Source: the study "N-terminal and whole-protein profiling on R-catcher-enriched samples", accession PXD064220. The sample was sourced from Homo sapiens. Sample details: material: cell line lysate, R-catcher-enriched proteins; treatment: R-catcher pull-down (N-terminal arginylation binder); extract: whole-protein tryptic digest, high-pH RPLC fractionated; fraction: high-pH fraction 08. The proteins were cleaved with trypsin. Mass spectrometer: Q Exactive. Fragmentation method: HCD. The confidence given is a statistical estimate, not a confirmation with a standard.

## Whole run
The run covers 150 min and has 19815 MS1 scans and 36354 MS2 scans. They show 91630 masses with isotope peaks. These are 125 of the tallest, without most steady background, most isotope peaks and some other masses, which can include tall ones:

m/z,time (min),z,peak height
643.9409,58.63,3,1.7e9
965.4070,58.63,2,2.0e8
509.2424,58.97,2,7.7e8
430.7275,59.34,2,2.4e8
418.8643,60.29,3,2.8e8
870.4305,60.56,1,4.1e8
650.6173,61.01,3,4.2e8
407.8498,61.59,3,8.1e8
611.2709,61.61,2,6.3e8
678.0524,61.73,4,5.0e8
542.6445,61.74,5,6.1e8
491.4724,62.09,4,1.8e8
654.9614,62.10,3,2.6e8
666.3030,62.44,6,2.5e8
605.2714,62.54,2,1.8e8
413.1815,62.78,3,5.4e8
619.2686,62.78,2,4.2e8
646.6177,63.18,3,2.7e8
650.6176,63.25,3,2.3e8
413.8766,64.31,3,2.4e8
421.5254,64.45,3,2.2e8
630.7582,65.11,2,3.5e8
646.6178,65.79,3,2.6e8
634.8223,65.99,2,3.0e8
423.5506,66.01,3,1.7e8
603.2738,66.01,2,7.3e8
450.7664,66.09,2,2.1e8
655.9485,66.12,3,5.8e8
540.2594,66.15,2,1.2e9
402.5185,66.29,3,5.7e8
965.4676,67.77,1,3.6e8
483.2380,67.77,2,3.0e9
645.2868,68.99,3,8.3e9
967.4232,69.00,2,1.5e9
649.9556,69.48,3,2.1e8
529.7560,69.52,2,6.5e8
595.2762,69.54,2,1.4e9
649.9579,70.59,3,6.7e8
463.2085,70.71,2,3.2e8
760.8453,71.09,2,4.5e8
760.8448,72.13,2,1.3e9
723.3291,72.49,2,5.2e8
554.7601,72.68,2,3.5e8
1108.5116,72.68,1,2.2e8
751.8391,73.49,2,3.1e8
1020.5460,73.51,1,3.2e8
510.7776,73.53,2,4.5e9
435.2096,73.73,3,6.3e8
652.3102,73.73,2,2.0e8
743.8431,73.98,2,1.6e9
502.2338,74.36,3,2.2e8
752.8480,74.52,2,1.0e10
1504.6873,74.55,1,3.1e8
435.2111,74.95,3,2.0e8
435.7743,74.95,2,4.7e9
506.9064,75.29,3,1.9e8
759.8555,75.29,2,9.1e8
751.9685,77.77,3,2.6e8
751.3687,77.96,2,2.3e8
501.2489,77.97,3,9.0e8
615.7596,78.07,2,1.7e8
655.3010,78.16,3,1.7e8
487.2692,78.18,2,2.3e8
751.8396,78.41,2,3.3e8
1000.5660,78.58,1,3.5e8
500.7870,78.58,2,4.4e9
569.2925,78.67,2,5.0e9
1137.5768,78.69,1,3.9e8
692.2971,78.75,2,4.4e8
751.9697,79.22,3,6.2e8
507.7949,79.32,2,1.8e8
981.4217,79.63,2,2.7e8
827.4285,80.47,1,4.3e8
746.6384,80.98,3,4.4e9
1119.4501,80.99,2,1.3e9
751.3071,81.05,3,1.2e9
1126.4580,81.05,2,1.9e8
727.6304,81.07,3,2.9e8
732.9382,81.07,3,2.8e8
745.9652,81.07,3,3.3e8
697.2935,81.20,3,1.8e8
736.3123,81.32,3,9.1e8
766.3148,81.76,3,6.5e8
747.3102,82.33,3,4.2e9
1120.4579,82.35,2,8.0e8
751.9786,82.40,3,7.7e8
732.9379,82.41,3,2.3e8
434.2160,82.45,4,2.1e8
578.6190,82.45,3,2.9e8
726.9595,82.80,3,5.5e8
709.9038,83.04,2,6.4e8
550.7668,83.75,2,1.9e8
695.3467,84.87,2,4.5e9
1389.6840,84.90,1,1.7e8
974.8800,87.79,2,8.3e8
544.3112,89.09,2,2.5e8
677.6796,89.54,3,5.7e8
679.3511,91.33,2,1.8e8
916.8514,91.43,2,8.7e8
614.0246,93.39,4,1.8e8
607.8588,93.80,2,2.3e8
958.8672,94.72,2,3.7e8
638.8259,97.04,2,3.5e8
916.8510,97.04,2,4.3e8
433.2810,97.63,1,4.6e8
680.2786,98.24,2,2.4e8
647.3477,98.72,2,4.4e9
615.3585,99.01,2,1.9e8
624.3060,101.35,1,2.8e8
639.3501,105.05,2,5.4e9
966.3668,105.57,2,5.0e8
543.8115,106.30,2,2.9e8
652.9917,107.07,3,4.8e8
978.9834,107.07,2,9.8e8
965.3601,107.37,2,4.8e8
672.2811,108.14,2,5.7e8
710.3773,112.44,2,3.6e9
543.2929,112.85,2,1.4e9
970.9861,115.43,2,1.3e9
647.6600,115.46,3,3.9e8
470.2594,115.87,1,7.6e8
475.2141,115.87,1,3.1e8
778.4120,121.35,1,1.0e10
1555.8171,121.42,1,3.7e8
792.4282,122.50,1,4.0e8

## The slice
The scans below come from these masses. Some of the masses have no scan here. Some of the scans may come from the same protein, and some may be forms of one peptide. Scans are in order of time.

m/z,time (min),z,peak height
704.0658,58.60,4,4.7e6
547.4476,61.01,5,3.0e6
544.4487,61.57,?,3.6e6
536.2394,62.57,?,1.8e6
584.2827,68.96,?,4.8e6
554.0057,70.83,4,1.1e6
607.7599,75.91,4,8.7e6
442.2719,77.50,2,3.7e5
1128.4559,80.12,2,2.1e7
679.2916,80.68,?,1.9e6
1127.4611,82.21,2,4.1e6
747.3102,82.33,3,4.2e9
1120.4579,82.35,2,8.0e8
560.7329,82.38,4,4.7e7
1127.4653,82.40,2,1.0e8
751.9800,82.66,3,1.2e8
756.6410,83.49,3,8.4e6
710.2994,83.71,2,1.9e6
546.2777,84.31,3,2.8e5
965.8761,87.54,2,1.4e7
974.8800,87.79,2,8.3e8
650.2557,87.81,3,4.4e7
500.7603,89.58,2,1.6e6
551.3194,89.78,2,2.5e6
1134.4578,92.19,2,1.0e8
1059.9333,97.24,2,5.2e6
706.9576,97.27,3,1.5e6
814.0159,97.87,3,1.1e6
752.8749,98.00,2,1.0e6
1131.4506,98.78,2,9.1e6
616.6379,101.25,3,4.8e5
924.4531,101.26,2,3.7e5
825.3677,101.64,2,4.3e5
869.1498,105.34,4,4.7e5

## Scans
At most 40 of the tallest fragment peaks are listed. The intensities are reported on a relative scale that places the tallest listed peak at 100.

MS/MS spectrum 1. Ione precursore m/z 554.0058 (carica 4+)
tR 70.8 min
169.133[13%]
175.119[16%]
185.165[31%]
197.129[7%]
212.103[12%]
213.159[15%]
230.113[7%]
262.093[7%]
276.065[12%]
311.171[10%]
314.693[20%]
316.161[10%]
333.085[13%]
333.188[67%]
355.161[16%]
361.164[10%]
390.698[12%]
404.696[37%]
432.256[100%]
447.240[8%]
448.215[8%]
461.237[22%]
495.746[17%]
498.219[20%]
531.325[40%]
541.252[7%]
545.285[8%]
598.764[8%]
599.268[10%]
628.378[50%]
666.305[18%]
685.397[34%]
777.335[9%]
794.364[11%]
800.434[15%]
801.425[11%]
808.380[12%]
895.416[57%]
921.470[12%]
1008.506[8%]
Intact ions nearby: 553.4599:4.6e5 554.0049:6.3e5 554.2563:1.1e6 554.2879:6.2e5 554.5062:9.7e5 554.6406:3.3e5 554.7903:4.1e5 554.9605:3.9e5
Assigned peaks: 432.256 -> y4; 333.188 -> y3; 628.378 -> y6; 531.325 -> y5; 404.696 -> b7 2+; 685.397 -> y7; 185.165 -> int. VI-CO; 461.237 -> b8 2+; 498.219 -> b4; 314.693 -> y6 2+; 355.161 -> b6 2+; 175.119 -> y1; 800.434 -> y8; 213.159 -> int. VI; 169.133 -> int. PV-CO; 333.085 -> int. C(+57.02)DG; 921.470 -> b8; 212.103 -> int. PN; 276.065 -> int. C(+57.02)D; 808.380 -> b7; 311.171 -> int. PNV; 599.268 -> b10 2+ isotope; 316.161 -> y3-NH3; 598.764 -> b10 2+; 197.129 -> int. PV; 541.252 -> b9 2+
Best hit: NM(+15.99)VHPNVIC(+57.02)DGC(+57.02)N(+0.98)GPVVGTR (likely); alternatively NM(+15.99)VHPNVIC(+57.02)DGC(+57.02)NGPVVGTR via the M+1 peak (long shot)
Source protein: Sequestosome-1 (SQSTM1, Q13501)

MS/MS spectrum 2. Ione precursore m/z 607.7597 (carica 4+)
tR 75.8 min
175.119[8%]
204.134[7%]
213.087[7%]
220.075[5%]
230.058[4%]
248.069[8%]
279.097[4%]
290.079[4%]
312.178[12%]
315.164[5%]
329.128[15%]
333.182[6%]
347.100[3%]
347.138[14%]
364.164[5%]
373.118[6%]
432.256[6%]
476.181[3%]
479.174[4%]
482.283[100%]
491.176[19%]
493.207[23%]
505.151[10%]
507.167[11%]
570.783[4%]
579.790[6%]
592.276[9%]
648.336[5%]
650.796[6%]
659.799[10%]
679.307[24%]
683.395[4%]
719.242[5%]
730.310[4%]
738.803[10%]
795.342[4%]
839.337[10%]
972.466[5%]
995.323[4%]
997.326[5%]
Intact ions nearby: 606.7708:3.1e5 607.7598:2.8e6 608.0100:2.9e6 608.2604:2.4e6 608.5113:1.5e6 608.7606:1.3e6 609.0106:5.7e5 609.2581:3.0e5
Assigned peaks: nothing assigned
Best hit: not identified

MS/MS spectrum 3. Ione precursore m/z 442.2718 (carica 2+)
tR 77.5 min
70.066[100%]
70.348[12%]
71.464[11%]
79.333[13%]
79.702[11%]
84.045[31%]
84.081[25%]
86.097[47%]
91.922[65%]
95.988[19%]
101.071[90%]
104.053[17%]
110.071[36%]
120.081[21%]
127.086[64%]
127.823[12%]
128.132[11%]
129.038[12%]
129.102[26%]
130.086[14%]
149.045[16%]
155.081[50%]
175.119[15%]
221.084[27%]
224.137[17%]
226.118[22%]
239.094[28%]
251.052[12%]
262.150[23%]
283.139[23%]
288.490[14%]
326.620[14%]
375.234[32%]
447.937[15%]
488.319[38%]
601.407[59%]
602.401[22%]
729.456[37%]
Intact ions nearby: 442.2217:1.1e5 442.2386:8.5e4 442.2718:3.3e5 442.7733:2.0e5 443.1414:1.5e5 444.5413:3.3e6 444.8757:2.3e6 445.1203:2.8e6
Assigned peaks: 70.066 -> immonium P; 101.071 -> immonium Q; 127.086 -> a2; 155.081 -> b2; 86.097 -> immonium L/I; 488.319 -> y4; 729.456 -> y6; 375.234 -> y3; 84.045 -> immonium Q-NH3; 262.150 -> y2; 175.119 -> y1
Best hit: GPLQLLSR (very likely)
Source protein: Isoform 1 of Uracil-DNA glycosylase (UNG, P13051-2) (or a close relative)

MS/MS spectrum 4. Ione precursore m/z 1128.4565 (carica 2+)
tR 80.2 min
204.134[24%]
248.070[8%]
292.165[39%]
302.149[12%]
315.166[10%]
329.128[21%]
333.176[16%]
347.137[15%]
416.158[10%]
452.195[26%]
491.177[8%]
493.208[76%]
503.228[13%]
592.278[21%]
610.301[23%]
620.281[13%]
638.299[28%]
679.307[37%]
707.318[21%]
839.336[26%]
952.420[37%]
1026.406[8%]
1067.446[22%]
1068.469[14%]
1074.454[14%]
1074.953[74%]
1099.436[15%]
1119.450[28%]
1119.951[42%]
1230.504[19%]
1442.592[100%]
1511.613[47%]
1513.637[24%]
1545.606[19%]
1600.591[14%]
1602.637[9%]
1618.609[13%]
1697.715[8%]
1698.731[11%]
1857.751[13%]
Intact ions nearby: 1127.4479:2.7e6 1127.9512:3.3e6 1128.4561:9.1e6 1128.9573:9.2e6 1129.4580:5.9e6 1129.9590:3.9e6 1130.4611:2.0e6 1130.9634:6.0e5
Assigned peaks: 493.208 -> y4; 1119.951 -> precursor-NH3 2+; 292.165 -> b2; 952.420 -> y8; 679.307 -> y6; 638.299 -> b5; 1119.450 -> precursor-H2O 2+; 839.336 -> y7; 452.195 -> b3; 204.134 -> y2; 610.301 -> a5; 1067.446 -> y9; 329.128 -> int. C(+57.02)SV-H2O; 592.278 -> y5; 1230.504 -> y10; 333.176 -> y3; 347.137 -> int. C(+57.02)SV; 1600.591 -> y13-H2O; 620.281 -> b5-H2O; 1618.609 -> y13; 315.166 -> y3-H2O; 248.070 -> int. C(+57.02)S; 1026.406 -> b8
Best hit: YKC(+57.02)SVC(+57.02)P(+15.99)DYDLC(+57.02)SVC(+57.02)EGK (likely)
Source protein: Sequestosome-1 (SQSTM1, Q13501), if the peptide is right

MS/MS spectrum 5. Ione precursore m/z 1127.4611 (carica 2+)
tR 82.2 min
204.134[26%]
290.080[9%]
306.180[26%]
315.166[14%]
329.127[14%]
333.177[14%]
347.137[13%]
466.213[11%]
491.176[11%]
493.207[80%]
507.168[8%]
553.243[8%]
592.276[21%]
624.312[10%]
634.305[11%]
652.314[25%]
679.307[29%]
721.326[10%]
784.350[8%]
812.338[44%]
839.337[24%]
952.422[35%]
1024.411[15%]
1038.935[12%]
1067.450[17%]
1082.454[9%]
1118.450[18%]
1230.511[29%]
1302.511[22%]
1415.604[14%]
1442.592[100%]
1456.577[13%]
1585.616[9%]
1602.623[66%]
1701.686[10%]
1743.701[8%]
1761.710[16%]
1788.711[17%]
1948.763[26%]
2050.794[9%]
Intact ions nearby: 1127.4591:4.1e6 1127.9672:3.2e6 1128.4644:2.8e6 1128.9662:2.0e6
Assigned peaks: 1442.592 -> y12; 493.207 -> y4; 1602.623 -> y13; 812.338 -> b6; 952.422 -> y8; 679.307 -> y6; 1230.511 -> y10; 1948.763 -> y16; 306.180 -> b2; 204.134 -> y2; 652.314 -> b5; 839.337 -> y7; 1302.511 -> b10; 592.276 -> y5; 1118.450 -> precursor-H2O 2+; 1788.711 -> y15; 1067.450 -> y9; 1761.710 -> b14; 315.166 -> y3-H2O; 333.177 -> y3; 329.127 -> int. C(+57.02)SV-H2O; 1415.604 -> b11; 347.137 -> int. C(+57.02)SV; 491.176 -> int. PDYD; 634.305 -> b5-H2O; 466.213 -> b3; 1701.686 -> y14; 624.312 -> a5; 2050.794 -> b16; 290.080 -> int. C(+57.02)E; 553.243 -> b4; 784.350 -> a6; 507.168 -> int. C(+57.02)SVC(+57.02); 1743.701 -> b14-H2O
Best hit: YK(+14.02)C(+57.02)SVC(+57.02)PDYDLC(+57.02)SVC(+57.02)EGK (very likely)
Source protein: Sequestosome-1 (SQSTM1, Q13501)

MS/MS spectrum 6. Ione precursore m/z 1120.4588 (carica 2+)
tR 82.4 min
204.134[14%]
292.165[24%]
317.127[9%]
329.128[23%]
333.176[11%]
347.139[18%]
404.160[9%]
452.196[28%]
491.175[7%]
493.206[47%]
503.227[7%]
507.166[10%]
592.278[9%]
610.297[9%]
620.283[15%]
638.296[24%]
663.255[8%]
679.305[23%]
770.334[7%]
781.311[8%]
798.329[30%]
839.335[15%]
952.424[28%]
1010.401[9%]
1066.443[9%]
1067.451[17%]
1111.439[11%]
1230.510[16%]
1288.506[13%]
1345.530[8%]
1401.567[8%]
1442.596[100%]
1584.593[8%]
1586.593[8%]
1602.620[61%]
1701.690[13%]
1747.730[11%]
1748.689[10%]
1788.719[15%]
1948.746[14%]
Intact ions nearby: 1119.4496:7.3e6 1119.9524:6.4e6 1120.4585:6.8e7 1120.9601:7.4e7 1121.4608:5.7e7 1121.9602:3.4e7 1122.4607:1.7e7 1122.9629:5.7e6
Relative to scan 5, this peptide measures about 14.00 Da lighter. Recurring here: that scan's y8, y9, y10, y12, y13, y14, y15 and y16. Shifted by that mass: that scan's b5 to 638.296, b6 to 798.329, b10 to 1288.506, b14 to 1747.730.
Assigned peaks: 1442.596 -> y12; 1602.620 -> y13; 493.206 -> y4; 798.329 -> b6; 452.196 -> b3; 952.424 -> y8; 292.165 -> b2; 638.296 -> b5; 329.128 -> int. C(+57.02)SV-H2O; 679.305 -> y6; 347.139 -> int. C(+57.02)SV; 1067.451 -> y9; 1230.510 -> y10; 1788.719 -> y15; 839.335 -> y7; 620.283 -> b5-H2O; 1948.746 -> y16; 204.134 -> y2; 1288.506 -> b10; 1701.690 -> y14; 1111.439 -> precursor-H2O 2+; 1747.730 -> b14; 333.176 -> y3; 507.166 -> int. C(+57.02)SVC(+57.02); 592.278 -> y5; 1010.401 -> b8; 610.297 -> a5; 1345.530 -> y11; 1401.567 -> b11; 1584.593 -> y13-H2O; 781.311 -> b12 2+; 770.334 -> a6; 491.175 -> int. PDYD
Best hit: YKC(+57.02)SVC(+57.02)PDYDLC(+57.02)SVC(+57.02)EGK (near certain)
Source protein: Sequestosome-1 (SQSTM1, Q13501)

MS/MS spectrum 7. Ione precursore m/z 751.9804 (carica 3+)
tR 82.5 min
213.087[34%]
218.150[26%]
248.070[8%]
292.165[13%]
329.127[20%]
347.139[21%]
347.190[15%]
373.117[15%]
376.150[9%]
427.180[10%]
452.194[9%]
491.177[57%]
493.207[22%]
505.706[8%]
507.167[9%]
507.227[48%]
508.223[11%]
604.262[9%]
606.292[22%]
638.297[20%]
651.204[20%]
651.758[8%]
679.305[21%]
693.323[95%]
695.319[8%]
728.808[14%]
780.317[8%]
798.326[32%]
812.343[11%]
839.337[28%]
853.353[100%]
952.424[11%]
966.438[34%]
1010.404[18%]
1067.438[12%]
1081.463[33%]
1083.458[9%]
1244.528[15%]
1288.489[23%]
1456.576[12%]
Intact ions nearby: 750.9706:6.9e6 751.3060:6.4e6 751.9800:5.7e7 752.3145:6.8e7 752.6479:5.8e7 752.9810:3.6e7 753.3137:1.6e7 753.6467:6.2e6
Relative to scan 6, the neutral mass is about 14.02 Da heavier. Shared peaks include that scan's b2, b3, b5, b6, b8 and b10. Moved by the same mass: that scan's y3 to 347.190, y4 to 507.227, y5 to 606.292, y6 to 693.323, y7 to 853.353.
Assigned peaks: 853.353 -> y7; 693.323 -> y6; 491.177 -> int. PDYD; 507.227 -> y4; 213.087 -> int. PD; 966.438 -> y8; 1081.463 -> y9; 798.326 -> b6; 1288.489 -> b10; 606.292 -> y5; 347.139 -> int. C(+57.02)SV; 638.297 -> b5; 329.127 -> int. C(+57.02)SV-H2O; 1010.404 -> b8; 373.117 -> int. C(+57.02)PD; 1244.528 -> y10; 347.190 -> y3; 728.808 -> y12 2+; 292.165 -> b2; 427.180 -> y7 2+; 452.194 -> b3; 604.262 -> int. PDYDL; 376.150 -> int. PDY; 507.167 -> int. C(+57.02)SVC(+57.02); 780.317 -> b6-H2O; 248.070 -> int. C(+57.02)S; 505.706 -> b8 2+
Best hit: YKC(+57.02)SVC(+57.02)PDYDLC(+57.02)SVC(+57.02)E(+14.02)GK (likely); alternatively YKC(+57.02)SVC(+57.02)PDYDLC(+57.02)SVC(+57.02)EGK(+14.02) (long shot)
Source protein: Sequestosome-1 (SQSTM1, Q13501), if the peptide is right

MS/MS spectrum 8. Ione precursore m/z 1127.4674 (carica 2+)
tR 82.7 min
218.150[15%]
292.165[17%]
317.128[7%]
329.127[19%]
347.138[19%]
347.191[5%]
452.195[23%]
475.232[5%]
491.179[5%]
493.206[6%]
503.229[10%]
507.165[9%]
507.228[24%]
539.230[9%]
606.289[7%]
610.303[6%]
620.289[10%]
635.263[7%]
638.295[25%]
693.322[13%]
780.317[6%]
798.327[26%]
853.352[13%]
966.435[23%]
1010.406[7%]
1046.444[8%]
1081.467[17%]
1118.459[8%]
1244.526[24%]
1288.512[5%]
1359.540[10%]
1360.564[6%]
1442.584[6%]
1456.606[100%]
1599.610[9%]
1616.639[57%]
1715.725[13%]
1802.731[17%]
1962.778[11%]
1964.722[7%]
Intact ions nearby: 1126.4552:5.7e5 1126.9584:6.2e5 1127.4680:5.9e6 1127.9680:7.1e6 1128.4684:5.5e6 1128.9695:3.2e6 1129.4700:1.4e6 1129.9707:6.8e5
Assigned peaks: 1456.606 -> y12; 1616.639 -> y13; 798.327 -> b6; 638.295 -> b5; 507.228 -> y4; 1244.526 -> y10; 966.435 -> y8; 452.195 -> b3; 347.138 -> int. C(+57.02)SV; 329.127 -> int. C(+57.02)SV-H2O; 292.165 -> b2; 1802.731 -> y15; 1081.467 -> y9; 218.150 -> y2; 1715.725 -> y14; 853.352 -> y7; 693.322 -> y6; 1962.778 -> y16; 1359.540 -> y11; 620.289 -> b5-H2O; 1599.610 -> y13-NH3; 539.230 -> b4; 507.165 -> int. C(+57.02)SVC(+57.02); 1118.459 -> precursor-H2O 2+; 606.289 -> y5; 1010.406 -> b8; 780.317 -> b6-H2O; 610.303 -> a5; 347.191 -> y3; 491.179 -> int. PDYD; 475.232 -> int. KC(+57.02)SV
Best hit: YKC(+57.02)SVC(+57.02)PDYDLC(+57.02)SVC(+57.02)EGK(+14.02) (toss-up); alternatively YKC(+57.02)SVC(+57.02)PDYDLC(+57.02)SVC(+57.02)E(+14.02)GK (long shot)
Source protein: Sequestosome-1 (SQSTM1, Q13501), if the peptide is right

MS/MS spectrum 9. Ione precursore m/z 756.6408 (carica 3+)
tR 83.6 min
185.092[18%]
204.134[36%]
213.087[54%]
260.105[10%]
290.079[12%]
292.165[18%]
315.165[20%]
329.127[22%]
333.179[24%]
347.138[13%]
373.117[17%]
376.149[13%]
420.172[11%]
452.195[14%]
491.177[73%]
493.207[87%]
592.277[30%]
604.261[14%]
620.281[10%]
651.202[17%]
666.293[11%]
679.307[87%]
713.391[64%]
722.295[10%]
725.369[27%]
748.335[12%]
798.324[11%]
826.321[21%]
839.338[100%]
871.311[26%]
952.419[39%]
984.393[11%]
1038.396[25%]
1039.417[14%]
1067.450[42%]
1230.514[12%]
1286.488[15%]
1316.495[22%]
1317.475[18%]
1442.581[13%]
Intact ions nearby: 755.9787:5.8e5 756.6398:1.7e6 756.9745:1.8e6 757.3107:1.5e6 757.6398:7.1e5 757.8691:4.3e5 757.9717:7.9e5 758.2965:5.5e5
Compared with scan 6, the neutral mass is about 28.00 Da heavier. The peaks in common include scan 6's y4, y5, y6, y7, y8, y9, y10 and y12. Shifted by that mass: scan 6's b5 to 666.293, b6 to 826.321, b8 to 1038.396, b10 to 1316.495.
Assigned peaks: 839.338 -> y7; 493.207 -> y4; 679.307 -> y6; 491.177 -> int. PDYD; 213.087 -> int. PD; 1067.450 -> y9; 952.419 -> y8; 204.134 -> y2; 592.277 -> y5; 1038.396 -> b8; 333.179 -> y3; 1316.495 -> b10; 329.127 -> int. C(+57.02)SV-H2O; 826.321 -> b6; 315.165 -> y3-H2O; 185.092 -> int. PD-CO; 292.165 -> b2; 373.117 -> int. C(+57.02)PD; 452.195 -> b3; 604.261 -> int. PDYDL; 1442.581 -> y12; 376.149 -> int. PDY; 347.138 -> int. C(+57.02)SV; 1230.514 -> y10; 290.079 -> int. C(+57.02)E; 420.172 -> y7 2+; 798.324 -> a6; 666.293 -> b5; 260.105 -> int. VC(+57.02)
Best hit: YKC(+57.02)S(+27.99)VC(+57.02)PDYDLC(+57.02)SVC(+57.02)EGK (very likely)
Source protein: Sequestosome-1 (SQSTM1, Q13501)

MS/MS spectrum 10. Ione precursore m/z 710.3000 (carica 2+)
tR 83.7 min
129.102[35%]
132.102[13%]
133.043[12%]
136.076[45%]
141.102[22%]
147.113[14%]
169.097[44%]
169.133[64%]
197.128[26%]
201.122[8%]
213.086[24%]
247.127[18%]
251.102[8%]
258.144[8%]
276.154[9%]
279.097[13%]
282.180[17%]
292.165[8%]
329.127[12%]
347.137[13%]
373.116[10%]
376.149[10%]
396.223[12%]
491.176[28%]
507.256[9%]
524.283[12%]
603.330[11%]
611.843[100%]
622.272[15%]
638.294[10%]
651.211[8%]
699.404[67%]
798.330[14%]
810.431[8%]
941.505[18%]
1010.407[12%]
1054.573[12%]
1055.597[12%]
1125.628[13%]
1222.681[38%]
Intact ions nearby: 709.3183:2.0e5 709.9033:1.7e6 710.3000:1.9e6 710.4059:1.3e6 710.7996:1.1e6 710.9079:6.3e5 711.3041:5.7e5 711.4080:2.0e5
Compared with scan 6, the neutral mass is about 820.32 Da lighter. Recurring here: that scan's b2, b5, b6 and b8. Moved by the same mass: scan 6's y8 to 132.102 (y1 here), y9 to 247.127 (y2 here), y12 to 622.272 (y5 here).
Assigned peaks: 136.076 -> immonium Y; 247.127 -> y2; 622.272 -> y5; 798.330 -> b6; 132.102 -> y1; 133.043 -> immonium C(cam); 1010.407 -> b8; 638.294 -> b5; 292.165 -> b2
Best hit: YKC(+57.02)SVC(+57.02)PDYDL (very likely)
Source protein: Sequestosome-1 (SQSTM1, Q13501)

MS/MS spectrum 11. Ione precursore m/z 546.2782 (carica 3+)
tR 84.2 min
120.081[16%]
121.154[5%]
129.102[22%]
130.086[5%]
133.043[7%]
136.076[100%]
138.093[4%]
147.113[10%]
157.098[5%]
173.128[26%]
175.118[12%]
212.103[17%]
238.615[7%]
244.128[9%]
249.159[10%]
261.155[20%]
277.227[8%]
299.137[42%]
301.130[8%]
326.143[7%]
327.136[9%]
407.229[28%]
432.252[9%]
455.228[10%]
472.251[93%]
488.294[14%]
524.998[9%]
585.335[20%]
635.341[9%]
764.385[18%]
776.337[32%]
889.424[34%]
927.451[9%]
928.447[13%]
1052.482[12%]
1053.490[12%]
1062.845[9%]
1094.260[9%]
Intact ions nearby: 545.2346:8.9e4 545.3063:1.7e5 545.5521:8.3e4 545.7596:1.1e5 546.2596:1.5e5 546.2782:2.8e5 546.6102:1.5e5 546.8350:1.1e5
Assigned peaks: 136.076 -> immonium Y; 472.251 -> y4; 889.424 -> b7; 776.337 -> b6; 129.102 -> y1-H2O; 585.335 -> y5; 261.155 -> y2; 212.103 -> int. PN; 120.081 -> immonium F; 1053.490 -> b8 isotope; 1052.482 -> b8; 147.113 -> y1; 455.228 -> y4-NH3; 244.128 -> y2-NH3; 133.043 -> immonium C(cam); 326.143 -> int. PNN; 130.086 -> y1-NH3
Best hit: KPNC(+57.02)FELYIPNNK (near certain)
Source protein: Cytohesin-2 (CYTH2, Q99418)

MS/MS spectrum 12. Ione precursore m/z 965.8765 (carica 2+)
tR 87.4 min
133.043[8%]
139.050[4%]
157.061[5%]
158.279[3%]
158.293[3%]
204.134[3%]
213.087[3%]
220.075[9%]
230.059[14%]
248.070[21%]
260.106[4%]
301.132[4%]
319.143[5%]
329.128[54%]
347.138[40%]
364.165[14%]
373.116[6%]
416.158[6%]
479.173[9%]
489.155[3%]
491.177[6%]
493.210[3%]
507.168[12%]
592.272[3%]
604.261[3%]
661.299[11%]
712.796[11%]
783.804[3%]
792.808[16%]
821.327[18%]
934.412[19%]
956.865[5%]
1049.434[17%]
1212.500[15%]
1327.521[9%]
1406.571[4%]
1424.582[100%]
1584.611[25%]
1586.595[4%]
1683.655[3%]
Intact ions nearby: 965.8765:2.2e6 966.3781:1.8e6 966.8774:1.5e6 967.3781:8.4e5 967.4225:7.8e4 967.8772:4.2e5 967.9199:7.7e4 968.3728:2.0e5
Compared with scan 6, the neutral mass is about 309.16 Da lighter. Shared peaks include scan 6's y2, y4 and y5.
Assigned peaks: 1424.582 -> y12; 329.128 -> b3-H2O; 347.138 -> b3; 1584.611 -> y13; 248.070 -> b2; 934.412 -> y8; 821.327 -> y7; 1049.434 -> y9; 792.808 -> y13 2+; 1212.500 -> y10; 230.059 -> b2-H2O; 507.168 -> b4; 661.299 -> y6; 712.796 -> y12 2+; 479.173 -> a4; 1327.521 -> y11; 220.075 -> a2; 133.043 -> a1; 491.177 -> int. PDYD; 373.116 -> int. C(+57.02)PD; 319.143 -> a3; 956.865 -> precursor-H2O 2+; 260.106 -> int. VC(+57.02); 1406.571 -> y12-H2O; 213.087 -> int. PD; 489.155 -> b4-H2O; 493.210 -> y4; 783.804 -> y13-H2O 2+; 604.261 -> int. PDYDL; 592.272 -> y5; 204.134 -> y2
Best hit: C(+57.02)SVC(+57.02)PDYDLC(+57.02)S(-18.01)VC(+57.02)EGK (very likely)
Source protein: Sequestosome-1 (SQSTM1, Q13501)

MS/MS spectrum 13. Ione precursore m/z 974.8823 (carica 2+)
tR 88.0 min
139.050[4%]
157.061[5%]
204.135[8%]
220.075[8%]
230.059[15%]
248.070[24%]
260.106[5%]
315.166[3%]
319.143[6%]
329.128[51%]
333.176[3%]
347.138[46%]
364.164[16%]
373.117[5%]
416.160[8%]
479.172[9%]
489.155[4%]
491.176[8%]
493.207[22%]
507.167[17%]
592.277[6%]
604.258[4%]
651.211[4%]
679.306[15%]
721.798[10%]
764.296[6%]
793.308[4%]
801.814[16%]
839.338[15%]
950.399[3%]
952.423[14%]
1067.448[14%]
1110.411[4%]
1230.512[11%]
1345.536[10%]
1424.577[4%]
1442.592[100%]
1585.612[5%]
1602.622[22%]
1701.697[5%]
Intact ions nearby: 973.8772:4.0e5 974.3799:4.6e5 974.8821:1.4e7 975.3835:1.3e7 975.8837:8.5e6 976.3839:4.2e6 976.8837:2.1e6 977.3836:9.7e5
Against scan 12, the neutral mass is about 18.01 Da heavier. Shared peaks include that scan's b2, b3, b4, y2, y4 and y5. Shifted by that mass: scan 12's y6 to 679.306, y7 to 839.338, y8 to 952.423, y9 to 1067.448, y10 to 1230.512.
Assigned peaks: 1442.592 -> y12; 329.128 -> b3-H2O; 347.138 -> b3; 248.070 -> b2; 1602.622 -> y13; 493.207 -> y4; 507.167 -> b4; 801.814 -> y13 2+; 679.306 -> y6; 839.338 -> y7; 230.059 -> b2-H2O; 1067.448 -> y9; 952.423 -> y8; 1230.512 -> y10; 1345.536 -> y11; 721.798 -> y12 2+; 479.172 -> a4; 220.075 -> a2; 491.176 -> int. PDYD; 204.135 -> y2; 592.277 -> y5; 319.143 -> a3; 764.296 -> int. PDYDLC(+57.02); 1701.697 -> y14; 260.106 -> int. VC(+57.02); 373.117 -> int. C(+57.02)PD; 1424.577 -> y12-H2O; 604.258 -> int. PDYDL; 489.155 -> b4-H2O; 793.308 -> y13-NH3 2+; 333.176 -> y3; 315.166 -> y3-H2O
Best hit: C(+57.02)SVC(+57.02)PDYDLC(+57.02)SVC(+57.02)EGK (near certain)
Source protein: Sequestosome-1 (SQSTM1, Q13501)

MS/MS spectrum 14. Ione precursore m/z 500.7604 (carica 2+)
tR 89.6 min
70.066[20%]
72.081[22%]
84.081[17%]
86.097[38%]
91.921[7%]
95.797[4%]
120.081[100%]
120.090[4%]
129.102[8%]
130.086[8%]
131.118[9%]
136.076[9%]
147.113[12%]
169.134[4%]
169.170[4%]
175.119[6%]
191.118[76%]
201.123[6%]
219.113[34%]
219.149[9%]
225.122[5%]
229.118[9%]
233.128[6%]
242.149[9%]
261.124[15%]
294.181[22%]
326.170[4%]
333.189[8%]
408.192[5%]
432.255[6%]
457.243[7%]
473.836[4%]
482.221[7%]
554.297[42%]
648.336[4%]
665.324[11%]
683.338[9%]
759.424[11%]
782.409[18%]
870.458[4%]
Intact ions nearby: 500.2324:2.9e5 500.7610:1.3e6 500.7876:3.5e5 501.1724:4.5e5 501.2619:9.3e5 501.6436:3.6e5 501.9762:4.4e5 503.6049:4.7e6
Assigned peaks: 120.081 -> immonium F; 191.118 -> a2; 554.297 -> y4; 219.113 -> b2; 72.081 -> immonium V; 294.181 -> y2; 70.066 -> immonium P; 782.409 -> y6; 84.081 -> immonium K-NH3; 261.124 -> int. PY; 147.113 -> y1; 665.324 -> y5-H2O; 683.338 -> y5; 136.076 -> immonium Y; 229.118 -> int. VE; 130.086 -> y1-NH3; 129.102 -> y1-H2O; 457.243 -> y3; 201.123 -> int. VE-CO; 233.128 -> int. PY-CO; 408.192 -> int. PYF; 326.170 -> int. VEP
Best hit: AFVEPYFK (near certain)
Source protein: DNA endonuclease RBBP8 (RBBP8, Q99708)

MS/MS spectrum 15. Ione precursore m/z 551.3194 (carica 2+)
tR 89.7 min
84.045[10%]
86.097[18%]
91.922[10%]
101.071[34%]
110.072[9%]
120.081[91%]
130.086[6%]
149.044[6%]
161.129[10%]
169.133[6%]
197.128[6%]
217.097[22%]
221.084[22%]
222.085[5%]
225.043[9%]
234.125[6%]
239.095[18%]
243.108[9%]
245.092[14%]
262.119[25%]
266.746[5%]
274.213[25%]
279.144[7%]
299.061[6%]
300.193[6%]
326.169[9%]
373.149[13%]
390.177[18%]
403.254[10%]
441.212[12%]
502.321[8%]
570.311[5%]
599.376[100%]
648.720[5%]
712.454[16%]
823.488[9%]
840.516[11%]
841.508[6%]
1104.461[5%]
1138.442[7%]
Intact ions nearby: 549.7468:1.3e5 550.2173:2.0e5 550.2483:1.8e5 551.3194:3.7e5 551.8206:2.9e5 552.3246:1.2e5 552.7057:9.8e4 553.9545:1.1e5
Assigned peaks: nothing assigned
Best hit: unknown

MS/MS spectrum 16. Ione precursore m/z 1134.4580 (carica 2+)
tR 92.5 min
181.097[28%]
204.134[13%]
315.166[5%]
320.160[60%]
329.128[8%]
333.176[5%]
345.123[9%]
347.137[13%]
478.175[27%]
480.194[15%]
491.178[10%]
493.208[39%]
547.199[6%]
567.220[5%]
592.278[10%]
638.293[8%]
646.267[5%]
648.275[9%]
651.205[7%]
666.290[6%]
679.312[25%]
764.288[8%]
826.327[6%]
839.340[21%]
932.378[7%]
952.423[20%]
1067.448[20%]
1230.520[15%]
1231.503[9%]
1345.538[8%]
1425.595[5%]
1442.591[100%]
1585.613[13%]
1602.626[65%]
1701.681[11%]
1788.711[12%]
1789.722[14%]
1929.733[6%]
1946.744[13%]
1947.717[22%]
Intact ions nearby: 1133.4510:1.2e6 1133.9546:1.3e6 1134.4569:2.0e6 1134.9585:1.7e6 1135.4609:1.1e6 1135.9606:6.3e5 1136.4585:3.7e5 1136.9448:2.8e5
The same neutral mass as scan 9, in a different charge state, but 9 min later. A modification may sit on another residue here, which would move the fragments between the two sites. The peaks in common include scan 9's y4, y5, y6, y7, y8, y9, y10 and y12.
Assigned peaks: 1442.591 -> y12; 1602.626 -> y13; 320.160 -> b2; 493.208 -> y4; 679.312 -> y6; 839.340 -> y7; 952.423 -> y8; 1067.448 -> y9; 480.194 -> b3; 1230.520 -> y10; 1789.722 -> y15 isotope; 347.137 -> int. C(+57.02)SV; 1585.613 -> y13-NH3; 204.134 -> y2; 1788.711 -> y15; 1701.681 -> y14; 491.178 -> int. PDYD; 592.278 -> y5; 648.275 -> b5-H2O; 1345.538 -> y11; 764.288 -> int. PDYDLC(+57.02); 329.128 -> int. C(+57.02)SV-H2O; 638.293 -> a5; 826.327 -> b6; 666.290 -> b5; 315.166 -> y3-H2O; 333.176 -> y3; 567.220 -> b4
Best hit: YK(+27.99)C(+57.02)SVC(+57.02)PDYDLC(+57.02)SVC(+57.02)EGK (likely); alternatively (+27.99)-YKC(+57.02)SVC(+57.02)PDYDLC(+57.02)SVC(+57.02)EGK (long shot)
Source protein: Sequestosome-1 (SQSTM1, Q13501)

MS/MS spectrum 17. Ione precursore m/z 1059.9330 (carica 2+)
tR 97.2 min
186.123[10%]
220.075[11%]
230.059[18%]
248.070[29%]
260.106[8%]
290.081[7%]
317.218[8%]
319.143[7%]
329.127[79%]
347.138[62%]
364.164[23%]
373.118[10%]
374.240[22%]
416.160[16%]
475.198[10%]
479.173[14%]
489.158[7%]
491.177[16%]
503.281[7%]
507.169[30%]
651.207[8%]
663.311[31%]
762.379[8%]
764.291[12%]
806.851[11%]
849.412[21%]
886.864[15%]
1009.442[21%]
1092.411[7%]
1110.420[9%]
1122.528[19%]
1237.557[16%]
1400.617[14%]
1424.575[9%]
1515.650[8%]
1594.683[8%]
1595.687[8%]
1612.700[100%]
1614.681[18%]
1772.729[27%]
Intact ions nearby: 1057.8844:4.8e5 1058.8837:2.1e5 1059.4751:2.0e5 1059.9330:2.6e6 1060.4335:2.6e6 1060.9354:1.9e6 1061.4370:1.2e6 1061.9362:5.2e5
Against scan 13, the neutral mass is about 170.10 Da heavier. The peaks in common include scan 13's b2, b3 and b4. Moved by the same mass: scan 13's y2 to 374.240 (y4 here), y3 to 503.281 (y5 here), y4 to 663.311 (y6 here), y5 to 762.379 (y7 here), y6 to 849.412 (y8 here).
Assigned peaks: 1612.700 -> y14; 329.127 -> b3-H2O; 347.138 -> b3; 663.311 -> y6; 507.169 -> b4; 248.070 -> b2; 1772.729 -> y15; 374.240 -> y4; 1009.442 -> y9; 849.412 -> y8; 1122.528 -> y10; 230.059 -> b2-H2O; 1237.557 -> y11; 491.177 -> int. PDYD; 886.864 -> y15 2+; 479.173 -> a4; 1400.617 -> y12; 764.291 -> int. PDYDLC(+57.02); 220.075 -> a2; 806.851 -> y14 2+; 373.118 -> int. C(+57.02)PD; 475.198 -> int. C(+57.02)EGK; 186.123 -> int. GK; 1110.420 -> b9; 1595.687 -> y14-H2O isotope; 260.106 -> int. VC(+57.02); 1515.650 -> y13; 762.379 -> y7; 317.218 -> y3; 1594.683 -> y14-H2O; 1092.411 -> b9-H2O; 503.281 -> y5; 290.081 -> int. C(+57.02)E; 489.158 -> b4-H2O; 319.143 -> a3
Best hit: C(+57.02)SVC(+57.02)PDYDLC(+57.02)SVC(+57.02)EGKGL (near certain)
Source protein: Sequestosome-1 (SQSTM1, Q13501)

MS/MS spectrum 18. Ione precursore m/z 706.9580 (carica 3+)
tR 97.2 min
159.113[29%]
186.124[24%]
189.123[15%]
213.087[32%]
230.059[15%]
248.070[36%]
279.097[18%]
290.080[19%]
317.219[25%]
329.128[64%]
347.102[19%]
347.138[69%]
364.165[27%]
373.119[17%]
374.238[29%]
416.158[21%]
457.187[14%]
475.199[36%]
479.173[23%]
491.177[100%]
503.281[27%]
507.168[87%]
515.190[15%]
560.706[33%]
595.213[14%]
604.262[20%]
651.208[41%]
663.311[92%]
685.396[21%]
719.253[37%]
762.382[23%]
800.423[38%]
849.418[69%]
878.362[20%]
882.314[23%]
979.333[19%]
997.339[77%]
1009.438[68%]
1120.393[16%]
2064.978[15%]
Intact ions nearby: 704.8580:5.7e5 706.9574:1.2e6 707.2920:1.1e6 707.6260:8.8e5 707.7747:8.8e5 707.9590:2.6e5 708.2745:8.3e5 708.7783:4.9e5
The same neutral mass as scan 17, in a different charge state and at about the same time. The peaks in common include that scan's b4, y3, y4, y5, y6, y7, y8 and y9.
Assigned peaks: 491.177 -> int. PDYD; 663.311 -> y6; 507.168 -> b4; 997.339 -> b8; 347.138 -> b3; 849.418 -> y8; 1009.438 -> y9; 329.128 -> b3-H2O; 719.253 -> b6; 248.070 -> b2; 475.199 -> int. C(+57.02)EGK; 213.087 -> int. PD; 159.113 -> y3 2+; 374.238 -> y4; 503.281 -> y5; 317.219 -> y3; 186.124 -> int. GK; 479.173 -> a4; 762.382 -> y7; 882.314 -> b7; 604.262 -> int. PDYDL; 878.362 -> y15-NH3 2+; 979.333 -> b8-H2O; 290.080 -> int. C(+57.02)E; 347.102 -> int. C(+57.02)EG; 279.097 -> int. DY; 373.119 -> int. C(+57.02)PD; 189.123 -> y2; 230.059 -> b2-H2O
Best hit: C(+57.02)SVC(+57.02)PDYDLC(+57.02)SVC(+57.02)EGKGL (near certain)
Source protein: Sequestosome-1 (SQSTM1, Q13501)

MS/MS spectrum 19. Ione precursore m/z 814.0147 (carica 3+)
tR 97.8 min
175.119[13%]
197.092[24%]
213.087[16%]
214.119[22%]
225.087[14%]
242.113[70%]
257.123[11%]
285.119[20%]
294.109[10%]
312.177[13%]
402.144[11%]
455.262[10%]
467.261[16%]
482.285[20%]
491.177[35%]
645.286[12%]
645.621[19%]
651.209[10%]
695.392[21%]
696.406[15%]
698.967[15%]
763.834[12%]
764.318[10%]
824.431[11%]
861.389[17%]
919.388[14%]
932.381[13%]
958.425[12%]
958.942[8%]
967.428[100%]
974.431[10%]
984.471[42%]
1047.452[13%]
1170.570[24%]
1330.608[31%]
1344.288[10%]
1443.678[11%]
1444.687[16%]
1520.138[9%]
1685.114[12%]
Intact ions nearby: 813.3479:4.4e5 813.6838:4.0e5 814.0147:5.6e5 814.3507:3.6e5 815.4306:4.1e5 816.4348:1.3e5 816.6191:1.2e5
Against scan 18, the neutral mass is about 321.17 Da heavier. Shifted by that mass: scan 18's y4 to 695.392 (y6 here), y6 to 984.471 (y8 here), y8 to 1170.570 (y10 here), y9 to 1330.608 (y11 here).
Assigned peaks: 967.428 -> y16 2+; 984.471 -> y8; 491.177 -> int. PDYD; 1330.608 -> y11; 1170.570 -> y10; 214.119 -> int. GK(+27.99); 695.392 -> y6; 482.285 -> y4; 861.389 -> y14 2+; 213.087 -> int. PD; 1444.687 -> y12 isotope; 312.177 -> y2; 175.119 -> y1; 1047.452 -> y17 2+; 958.425 -> y16-H2O 2+; 1443.678 -> y12; 824.431 -> y7
Best hit: C(+57.02)SVC(+57.02)PDYDLC(+57.02)SVC(+57.02)EGK(+27.99)GLHR (very likely)
Source protein: Sequestosome-1 (SQSTM1, Q13501)

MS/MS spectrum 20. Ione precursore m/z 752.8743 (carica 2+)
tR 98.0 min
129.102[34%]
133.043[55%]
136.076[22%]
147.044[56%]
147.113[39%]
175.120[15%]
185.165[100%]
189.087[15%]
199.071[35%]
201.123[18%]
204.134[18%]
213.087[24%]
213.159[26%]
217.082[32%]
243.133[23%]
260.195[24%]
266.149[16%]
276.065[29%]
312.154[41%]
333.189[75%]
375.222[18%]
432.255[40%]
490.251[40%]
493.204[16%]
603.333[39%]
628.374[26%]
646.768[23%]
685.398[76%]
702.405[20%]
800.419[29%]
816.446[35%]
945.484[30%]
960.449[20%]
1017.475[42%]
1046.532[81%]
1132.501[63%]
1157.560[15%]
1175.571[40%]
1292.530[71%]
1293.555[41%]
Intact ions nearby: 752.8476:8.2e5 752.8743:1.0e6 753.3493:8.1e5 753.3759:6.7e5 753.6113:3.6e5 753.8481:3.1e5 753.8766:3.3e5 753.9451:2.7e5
Assigned peaks: 1046.532 -> y9; 312.154 -> b3-H2O; 1175.571 -> y10; 490.251 -> y4; 603.333 -> y5; 147.113 -> y1; 816.446 -> y7; 199.071 -> b2-H2O; 129.102 -> y1-H2O; 217.082 -> b2; 945.484 -> y8; 260.195 -> y2; 702.405 -> y6; 375.222 -> y3; 189.087 -> a2; 1157.560 -> y10-H2O
Best hit: ESLETENVLDDIK (near certain)
Source protein: DNA endonuclease RBBP8 (RBBP8, Q99708)

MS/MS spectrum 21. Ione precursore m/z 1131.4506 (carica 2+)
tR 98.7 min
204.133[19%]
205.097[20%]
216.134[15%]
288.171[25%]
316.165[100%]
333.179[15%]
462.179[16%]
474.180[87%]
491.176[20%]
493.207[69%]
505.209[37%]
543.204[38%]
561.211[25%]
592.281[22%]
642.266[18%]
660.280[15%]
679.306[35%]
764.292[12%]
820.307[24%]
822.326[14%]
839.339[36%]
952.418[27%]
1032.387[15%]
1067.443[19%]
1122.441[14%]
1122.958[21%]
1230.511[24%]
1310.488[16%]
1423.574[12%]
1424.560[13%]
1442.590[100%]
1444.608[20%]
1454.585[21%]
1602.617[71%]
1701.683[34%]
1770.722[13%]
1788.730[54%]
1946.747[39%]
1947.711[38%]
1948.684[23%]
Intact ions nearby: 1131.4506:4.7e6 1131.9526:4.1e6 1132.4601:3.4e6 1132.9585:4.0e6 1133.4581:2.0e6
Assigned peaks: nothing assigned
Best hit: no confident match

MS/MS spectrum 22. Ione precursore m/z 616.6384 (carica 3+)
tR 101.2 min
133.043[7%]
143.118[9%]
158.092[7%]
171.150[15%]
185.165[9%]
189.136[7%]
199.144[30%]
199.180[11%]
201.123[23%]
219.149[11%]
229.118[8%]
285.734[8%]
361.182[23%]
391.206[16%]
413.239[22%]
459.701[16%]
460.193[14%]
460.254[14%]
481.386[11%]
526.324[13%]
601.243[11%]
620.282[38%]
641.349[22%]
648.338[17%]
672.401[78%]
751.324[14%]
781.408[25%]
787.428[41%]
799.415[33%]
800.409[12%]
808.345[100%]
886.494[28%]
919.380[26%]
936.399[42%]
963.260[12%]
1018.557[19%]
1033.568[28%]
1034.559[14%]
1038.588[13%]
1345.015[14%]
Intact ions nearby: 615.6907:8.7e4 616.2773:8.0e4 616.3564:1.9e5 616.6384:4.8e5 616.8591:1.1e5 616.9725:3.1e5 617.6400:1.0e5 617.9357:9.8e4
Assigned peaks: 808.345 -> y7; 936.399 -> y8; 620.282 -> y5; 799.415 -> b8; 919.380 -> y8-NH3; 781.408 -> b8-H2O; 361.182 -> y3; 201.123 -> int. LD-CO; 641.349 -> b6; 413.239 -> b4; 459.701 -> y8-H2O 2+; 751.324 -> y6; 460.193 -> y8-NH3 2+; 460.254 -> y4; 526.324 -> b5; 185.165 -> a2; 229.118 -> int. LD; 133.043 -> immonium C(cam); 158.092 -> y1-NH3
Best hit: VIE(+14.02)GLDTGLQGMC(+57.02)VGER (very likely)
Source protein: Peptidyl-prolyl cis-trans isomerase FKBP10 (FKBP10, Q96AY3)

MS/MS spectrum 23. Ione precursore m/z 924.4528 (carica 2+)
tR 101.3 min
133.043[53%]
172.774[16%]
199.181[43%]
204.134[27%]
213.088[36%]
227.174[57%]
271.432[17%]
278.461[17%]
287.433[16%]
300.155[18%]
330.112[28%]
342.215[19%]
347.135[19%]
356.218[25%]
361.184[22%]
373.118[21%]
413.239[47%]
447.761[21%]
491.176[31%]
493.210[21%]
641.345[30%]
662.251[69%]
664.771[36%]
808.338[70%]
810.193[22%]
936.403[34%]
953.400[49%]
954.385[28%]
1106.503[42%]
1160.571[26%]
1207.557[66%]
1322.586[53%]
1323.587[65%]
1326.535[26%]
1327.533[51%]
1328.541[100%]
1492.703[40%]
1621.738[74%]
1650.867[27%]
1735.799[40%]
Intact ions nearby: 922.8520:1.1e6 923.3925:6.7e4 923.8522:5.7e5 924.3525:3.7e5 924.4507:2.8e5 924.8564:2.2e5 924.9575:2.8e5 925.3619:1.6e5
The same neutral mass and time as scan 22, whose b4, b6, y3, y7 and y8 are here too. So this is probably the same peptide, though this scan can't settle it alone.
Assigned peaks: nothing assigned
Best hit: unknown

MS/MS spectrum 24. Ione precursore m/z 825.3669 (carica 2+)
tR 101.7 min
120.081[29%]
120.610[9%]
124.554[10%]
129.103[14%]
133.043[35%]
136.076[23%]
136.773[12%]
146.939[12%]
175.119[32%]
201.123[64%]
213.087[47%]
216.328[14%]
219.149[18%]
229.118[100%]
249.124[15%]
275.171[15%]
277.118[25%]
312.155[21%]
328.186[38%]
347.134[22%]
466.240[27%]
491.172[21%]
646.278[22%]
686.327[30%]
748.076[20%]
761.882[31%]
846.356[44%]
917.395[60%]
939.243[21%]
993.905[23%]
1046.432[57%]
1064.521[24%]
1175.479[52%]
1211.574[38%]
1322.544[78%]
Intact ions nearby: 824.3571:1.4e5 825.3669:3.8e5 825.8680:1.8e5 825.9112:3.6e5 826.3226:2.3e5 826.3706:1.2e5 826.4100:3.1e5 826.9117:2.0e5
Assigned peaks: 229.118 -> b2; 1322.544 -> y10; 201.123 -> a2; 917.395 -> y7; 1046.432 -> y8; 1175.479 -> y9; 846.356 -> y6; 328.186 -> b3; 133.043 -> immonium C(cam); 175.119 -> y1; 686.327 -> y5; 120.081 -> immonium F; 466.240 -> y3; 277.118 -> int. FE; 136.076 -> immonium Y; 249.124 -> int. FE-CO
Best hit: DLVFEEAC(+57.02)GYYQR (near certain)
Source protein: BLOC-2 complex member HPS6 (HPS6, Q86YV9)

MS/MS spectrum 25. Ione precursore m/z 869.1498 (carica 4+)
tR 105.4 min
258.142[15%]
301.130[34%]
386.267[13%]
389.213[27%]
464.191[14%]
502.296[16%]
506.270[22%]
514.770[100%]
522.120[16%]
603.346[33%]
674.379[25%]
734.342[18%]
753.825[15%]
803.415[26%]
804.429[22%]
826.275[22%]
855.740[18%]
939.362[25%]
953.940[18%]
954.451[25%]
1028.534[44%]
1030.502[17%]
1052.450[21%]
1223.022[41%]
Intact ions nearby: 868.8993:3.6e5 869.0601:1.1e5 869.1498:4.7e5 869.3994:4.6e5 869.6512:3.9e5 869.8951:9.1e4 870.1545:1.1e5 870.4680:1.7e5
Assigned peaks: 514.770 -> y10 2+; 1028.534 -> y10; 1223.022 -> b21 2+; 301.130 -> b2; 603.346 -> y6; 389.213 -> y4; 803.415 -> y8; 674.379 -> y7; 939.362 -> b7; 826.275 -> b6; 1052.450 -> b8; 953.940 -> y18 2+; 502.296 -> y5; 464.191 -> b3
Best hit: YHYN(+0.98)C(+57.02)SLLDGTQLFTSHDYGAPQEATLGANK via the M+1 peak (very likely)
Source protein: Peptidyl-prolyl cis-trans isomerase FKBP10 (FKBP10, Q96AY3)

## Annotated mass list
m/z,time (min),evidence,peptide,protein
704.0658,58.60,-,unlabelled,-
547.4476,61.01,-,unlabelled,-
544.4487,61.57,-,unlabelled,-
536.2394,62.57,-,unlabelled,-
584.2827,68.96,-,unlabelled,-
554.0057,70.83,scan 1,NM(+15.99)VHPNVIC(+57.02)DGC(+57.02)N(+0.98)GPVVGTR (uncertain),SQSTM1
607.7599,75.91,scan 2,unlabelled,-
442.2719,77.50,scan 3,GPLQLLSR,UNG (or a close relative)
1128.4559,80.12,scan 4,YKC(+57.02)SVC(+57.02)P(+15.99)DYDLC(+57.02)SVC(+57.02)EGK (uncertain),"SQSTM1, if the peptide is right"
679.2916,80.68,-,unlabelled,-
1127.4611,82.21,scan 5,YK(+14.02)C(+57.02)SVC(+57.02)PDYDLC(+57.02)SVC(+57.02)EGK,SQSTM1
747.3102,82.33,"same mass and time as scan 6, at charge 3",YKC(+57.02)SVC(+57.02)PDYDLC(+57.02)SVC(+57.02)EGK,SQSTM1
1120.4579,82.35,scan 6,YKC(+57.02)SVC(+57.02)PDYDLC(+57.02)SVC(+57.02)EGK,SQSTM1
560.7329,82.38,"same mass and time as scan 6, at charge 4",YKC(+57.02)SVC(+57.02)PDYDLC(+57.02)SVC(+57.02)EGK,SQSTM1
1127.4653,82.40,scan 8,YKC(+57.02)SVC(+57.02)PDYDLC(+57.02)SVC(+57.02)EGK(+14.02) (only a guess),"SQSTM1, if the peptide is right"
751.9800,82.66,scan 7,YKC(+57.02)SVC(+57.02)PDYDLC(+57.02)SVC(+57.02)E(+14.02)GK (uncertain),"SQSTM1, if the peptide is right"
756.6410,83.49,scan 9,YKC(+57.02)S(+27.99)VC(+57.02)PDYDLC(+57.02)SVC(+57.02)EGK,SQSTM1
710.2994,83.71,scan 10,YKC(+57.02)SVC(+57.02)PDYDL,SQSTM1
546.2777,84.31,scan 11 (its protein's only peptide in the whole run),KPNC(+57.02)FELYIPNNK,CYTH2 (rests on one peptide)
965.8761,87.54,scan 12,C(+57.02)SVC(+57.02)PDYDLC(+57.02)S(-18.01)VC(+57.02)EGK,SQSTM1
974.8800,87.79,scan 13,C(+57.02)SVC(+57.02)PDYDLC(+57.02)SVC(+57.02)EGK,SQSTM1
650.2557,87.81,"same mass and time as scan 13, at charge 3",C(+57.02)SVC(+57.02)PDYDLC(+57.02)SVC(+57.02)EGK,SQSTM1
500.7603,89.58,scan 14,AFVEPYFK,RBBP8
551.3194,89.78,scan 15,unlabelled,-
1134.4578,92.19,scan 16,YK(+27.99)C(+57.02)SVC(+57.02)PDYDLC(+57.02)SVC(+57.02)EGK (site uncertain),SQSTM1
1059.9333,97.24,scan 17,C(+57.02)SVC(+57.02)PDYDLC(+57.02)SVC(+57.02)EGKGL,SQSTM1
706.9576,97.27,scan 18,C(+57.02)SVC(+57.02)PDYDLC(+57.02)SVC(+57.02)EGKGL,SQSTM1
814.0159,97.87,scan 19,C(+57.02)SVC(+57.02)PDYDLC(+57.02)SVC(+57.02)EGK(+27.99)GLHR,SQSTM1
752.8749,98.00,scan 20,ESLETENVLDDIK,RBBP8
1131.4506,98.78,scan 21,unlabelled,-
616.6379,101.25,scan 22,VIE(+14.02)GLDTGLQGMC(+57.02)VGER,FKBP10
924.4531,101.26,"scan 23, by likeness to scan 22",VIE(+14.02)GLDTGLQGMC(+57.02)VGER,FKBP10
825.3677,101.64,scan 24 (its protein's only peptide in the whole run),DLVFEEAC(+57.02)GYYQR,HPS6 (rests on one peptide)
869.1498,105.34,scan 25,YHYN(+0.98)C(+57.02)SLLDGTQLFTSHDYGAPQEATLGANK via the M+1 peak,FKBP10

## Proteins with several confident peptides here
- Scans 1, 5, 6, 9, 10, 12, 13, 16, 17, 18 and 19: 6 peptides of Sequestosome-1 (SQSTM1, Q13501). These scans cover residues 120-161 of its 440 residues. Scans 4, 7 and 8 may belong here too.
- Scans 14 and 20: 2 peptides of DNA endonuclease RBBP8 (RBBP8, Q99708). These scans cover residues 592-604 and 775-782 of its 897 residues.
- Scans 22 and 25: 2 peptides of Peptidyl-prolyl cis-trans isomerase FKBP10 (FKBP10, Q96AY3). These scans cover residues 404-451 of its 582 residues.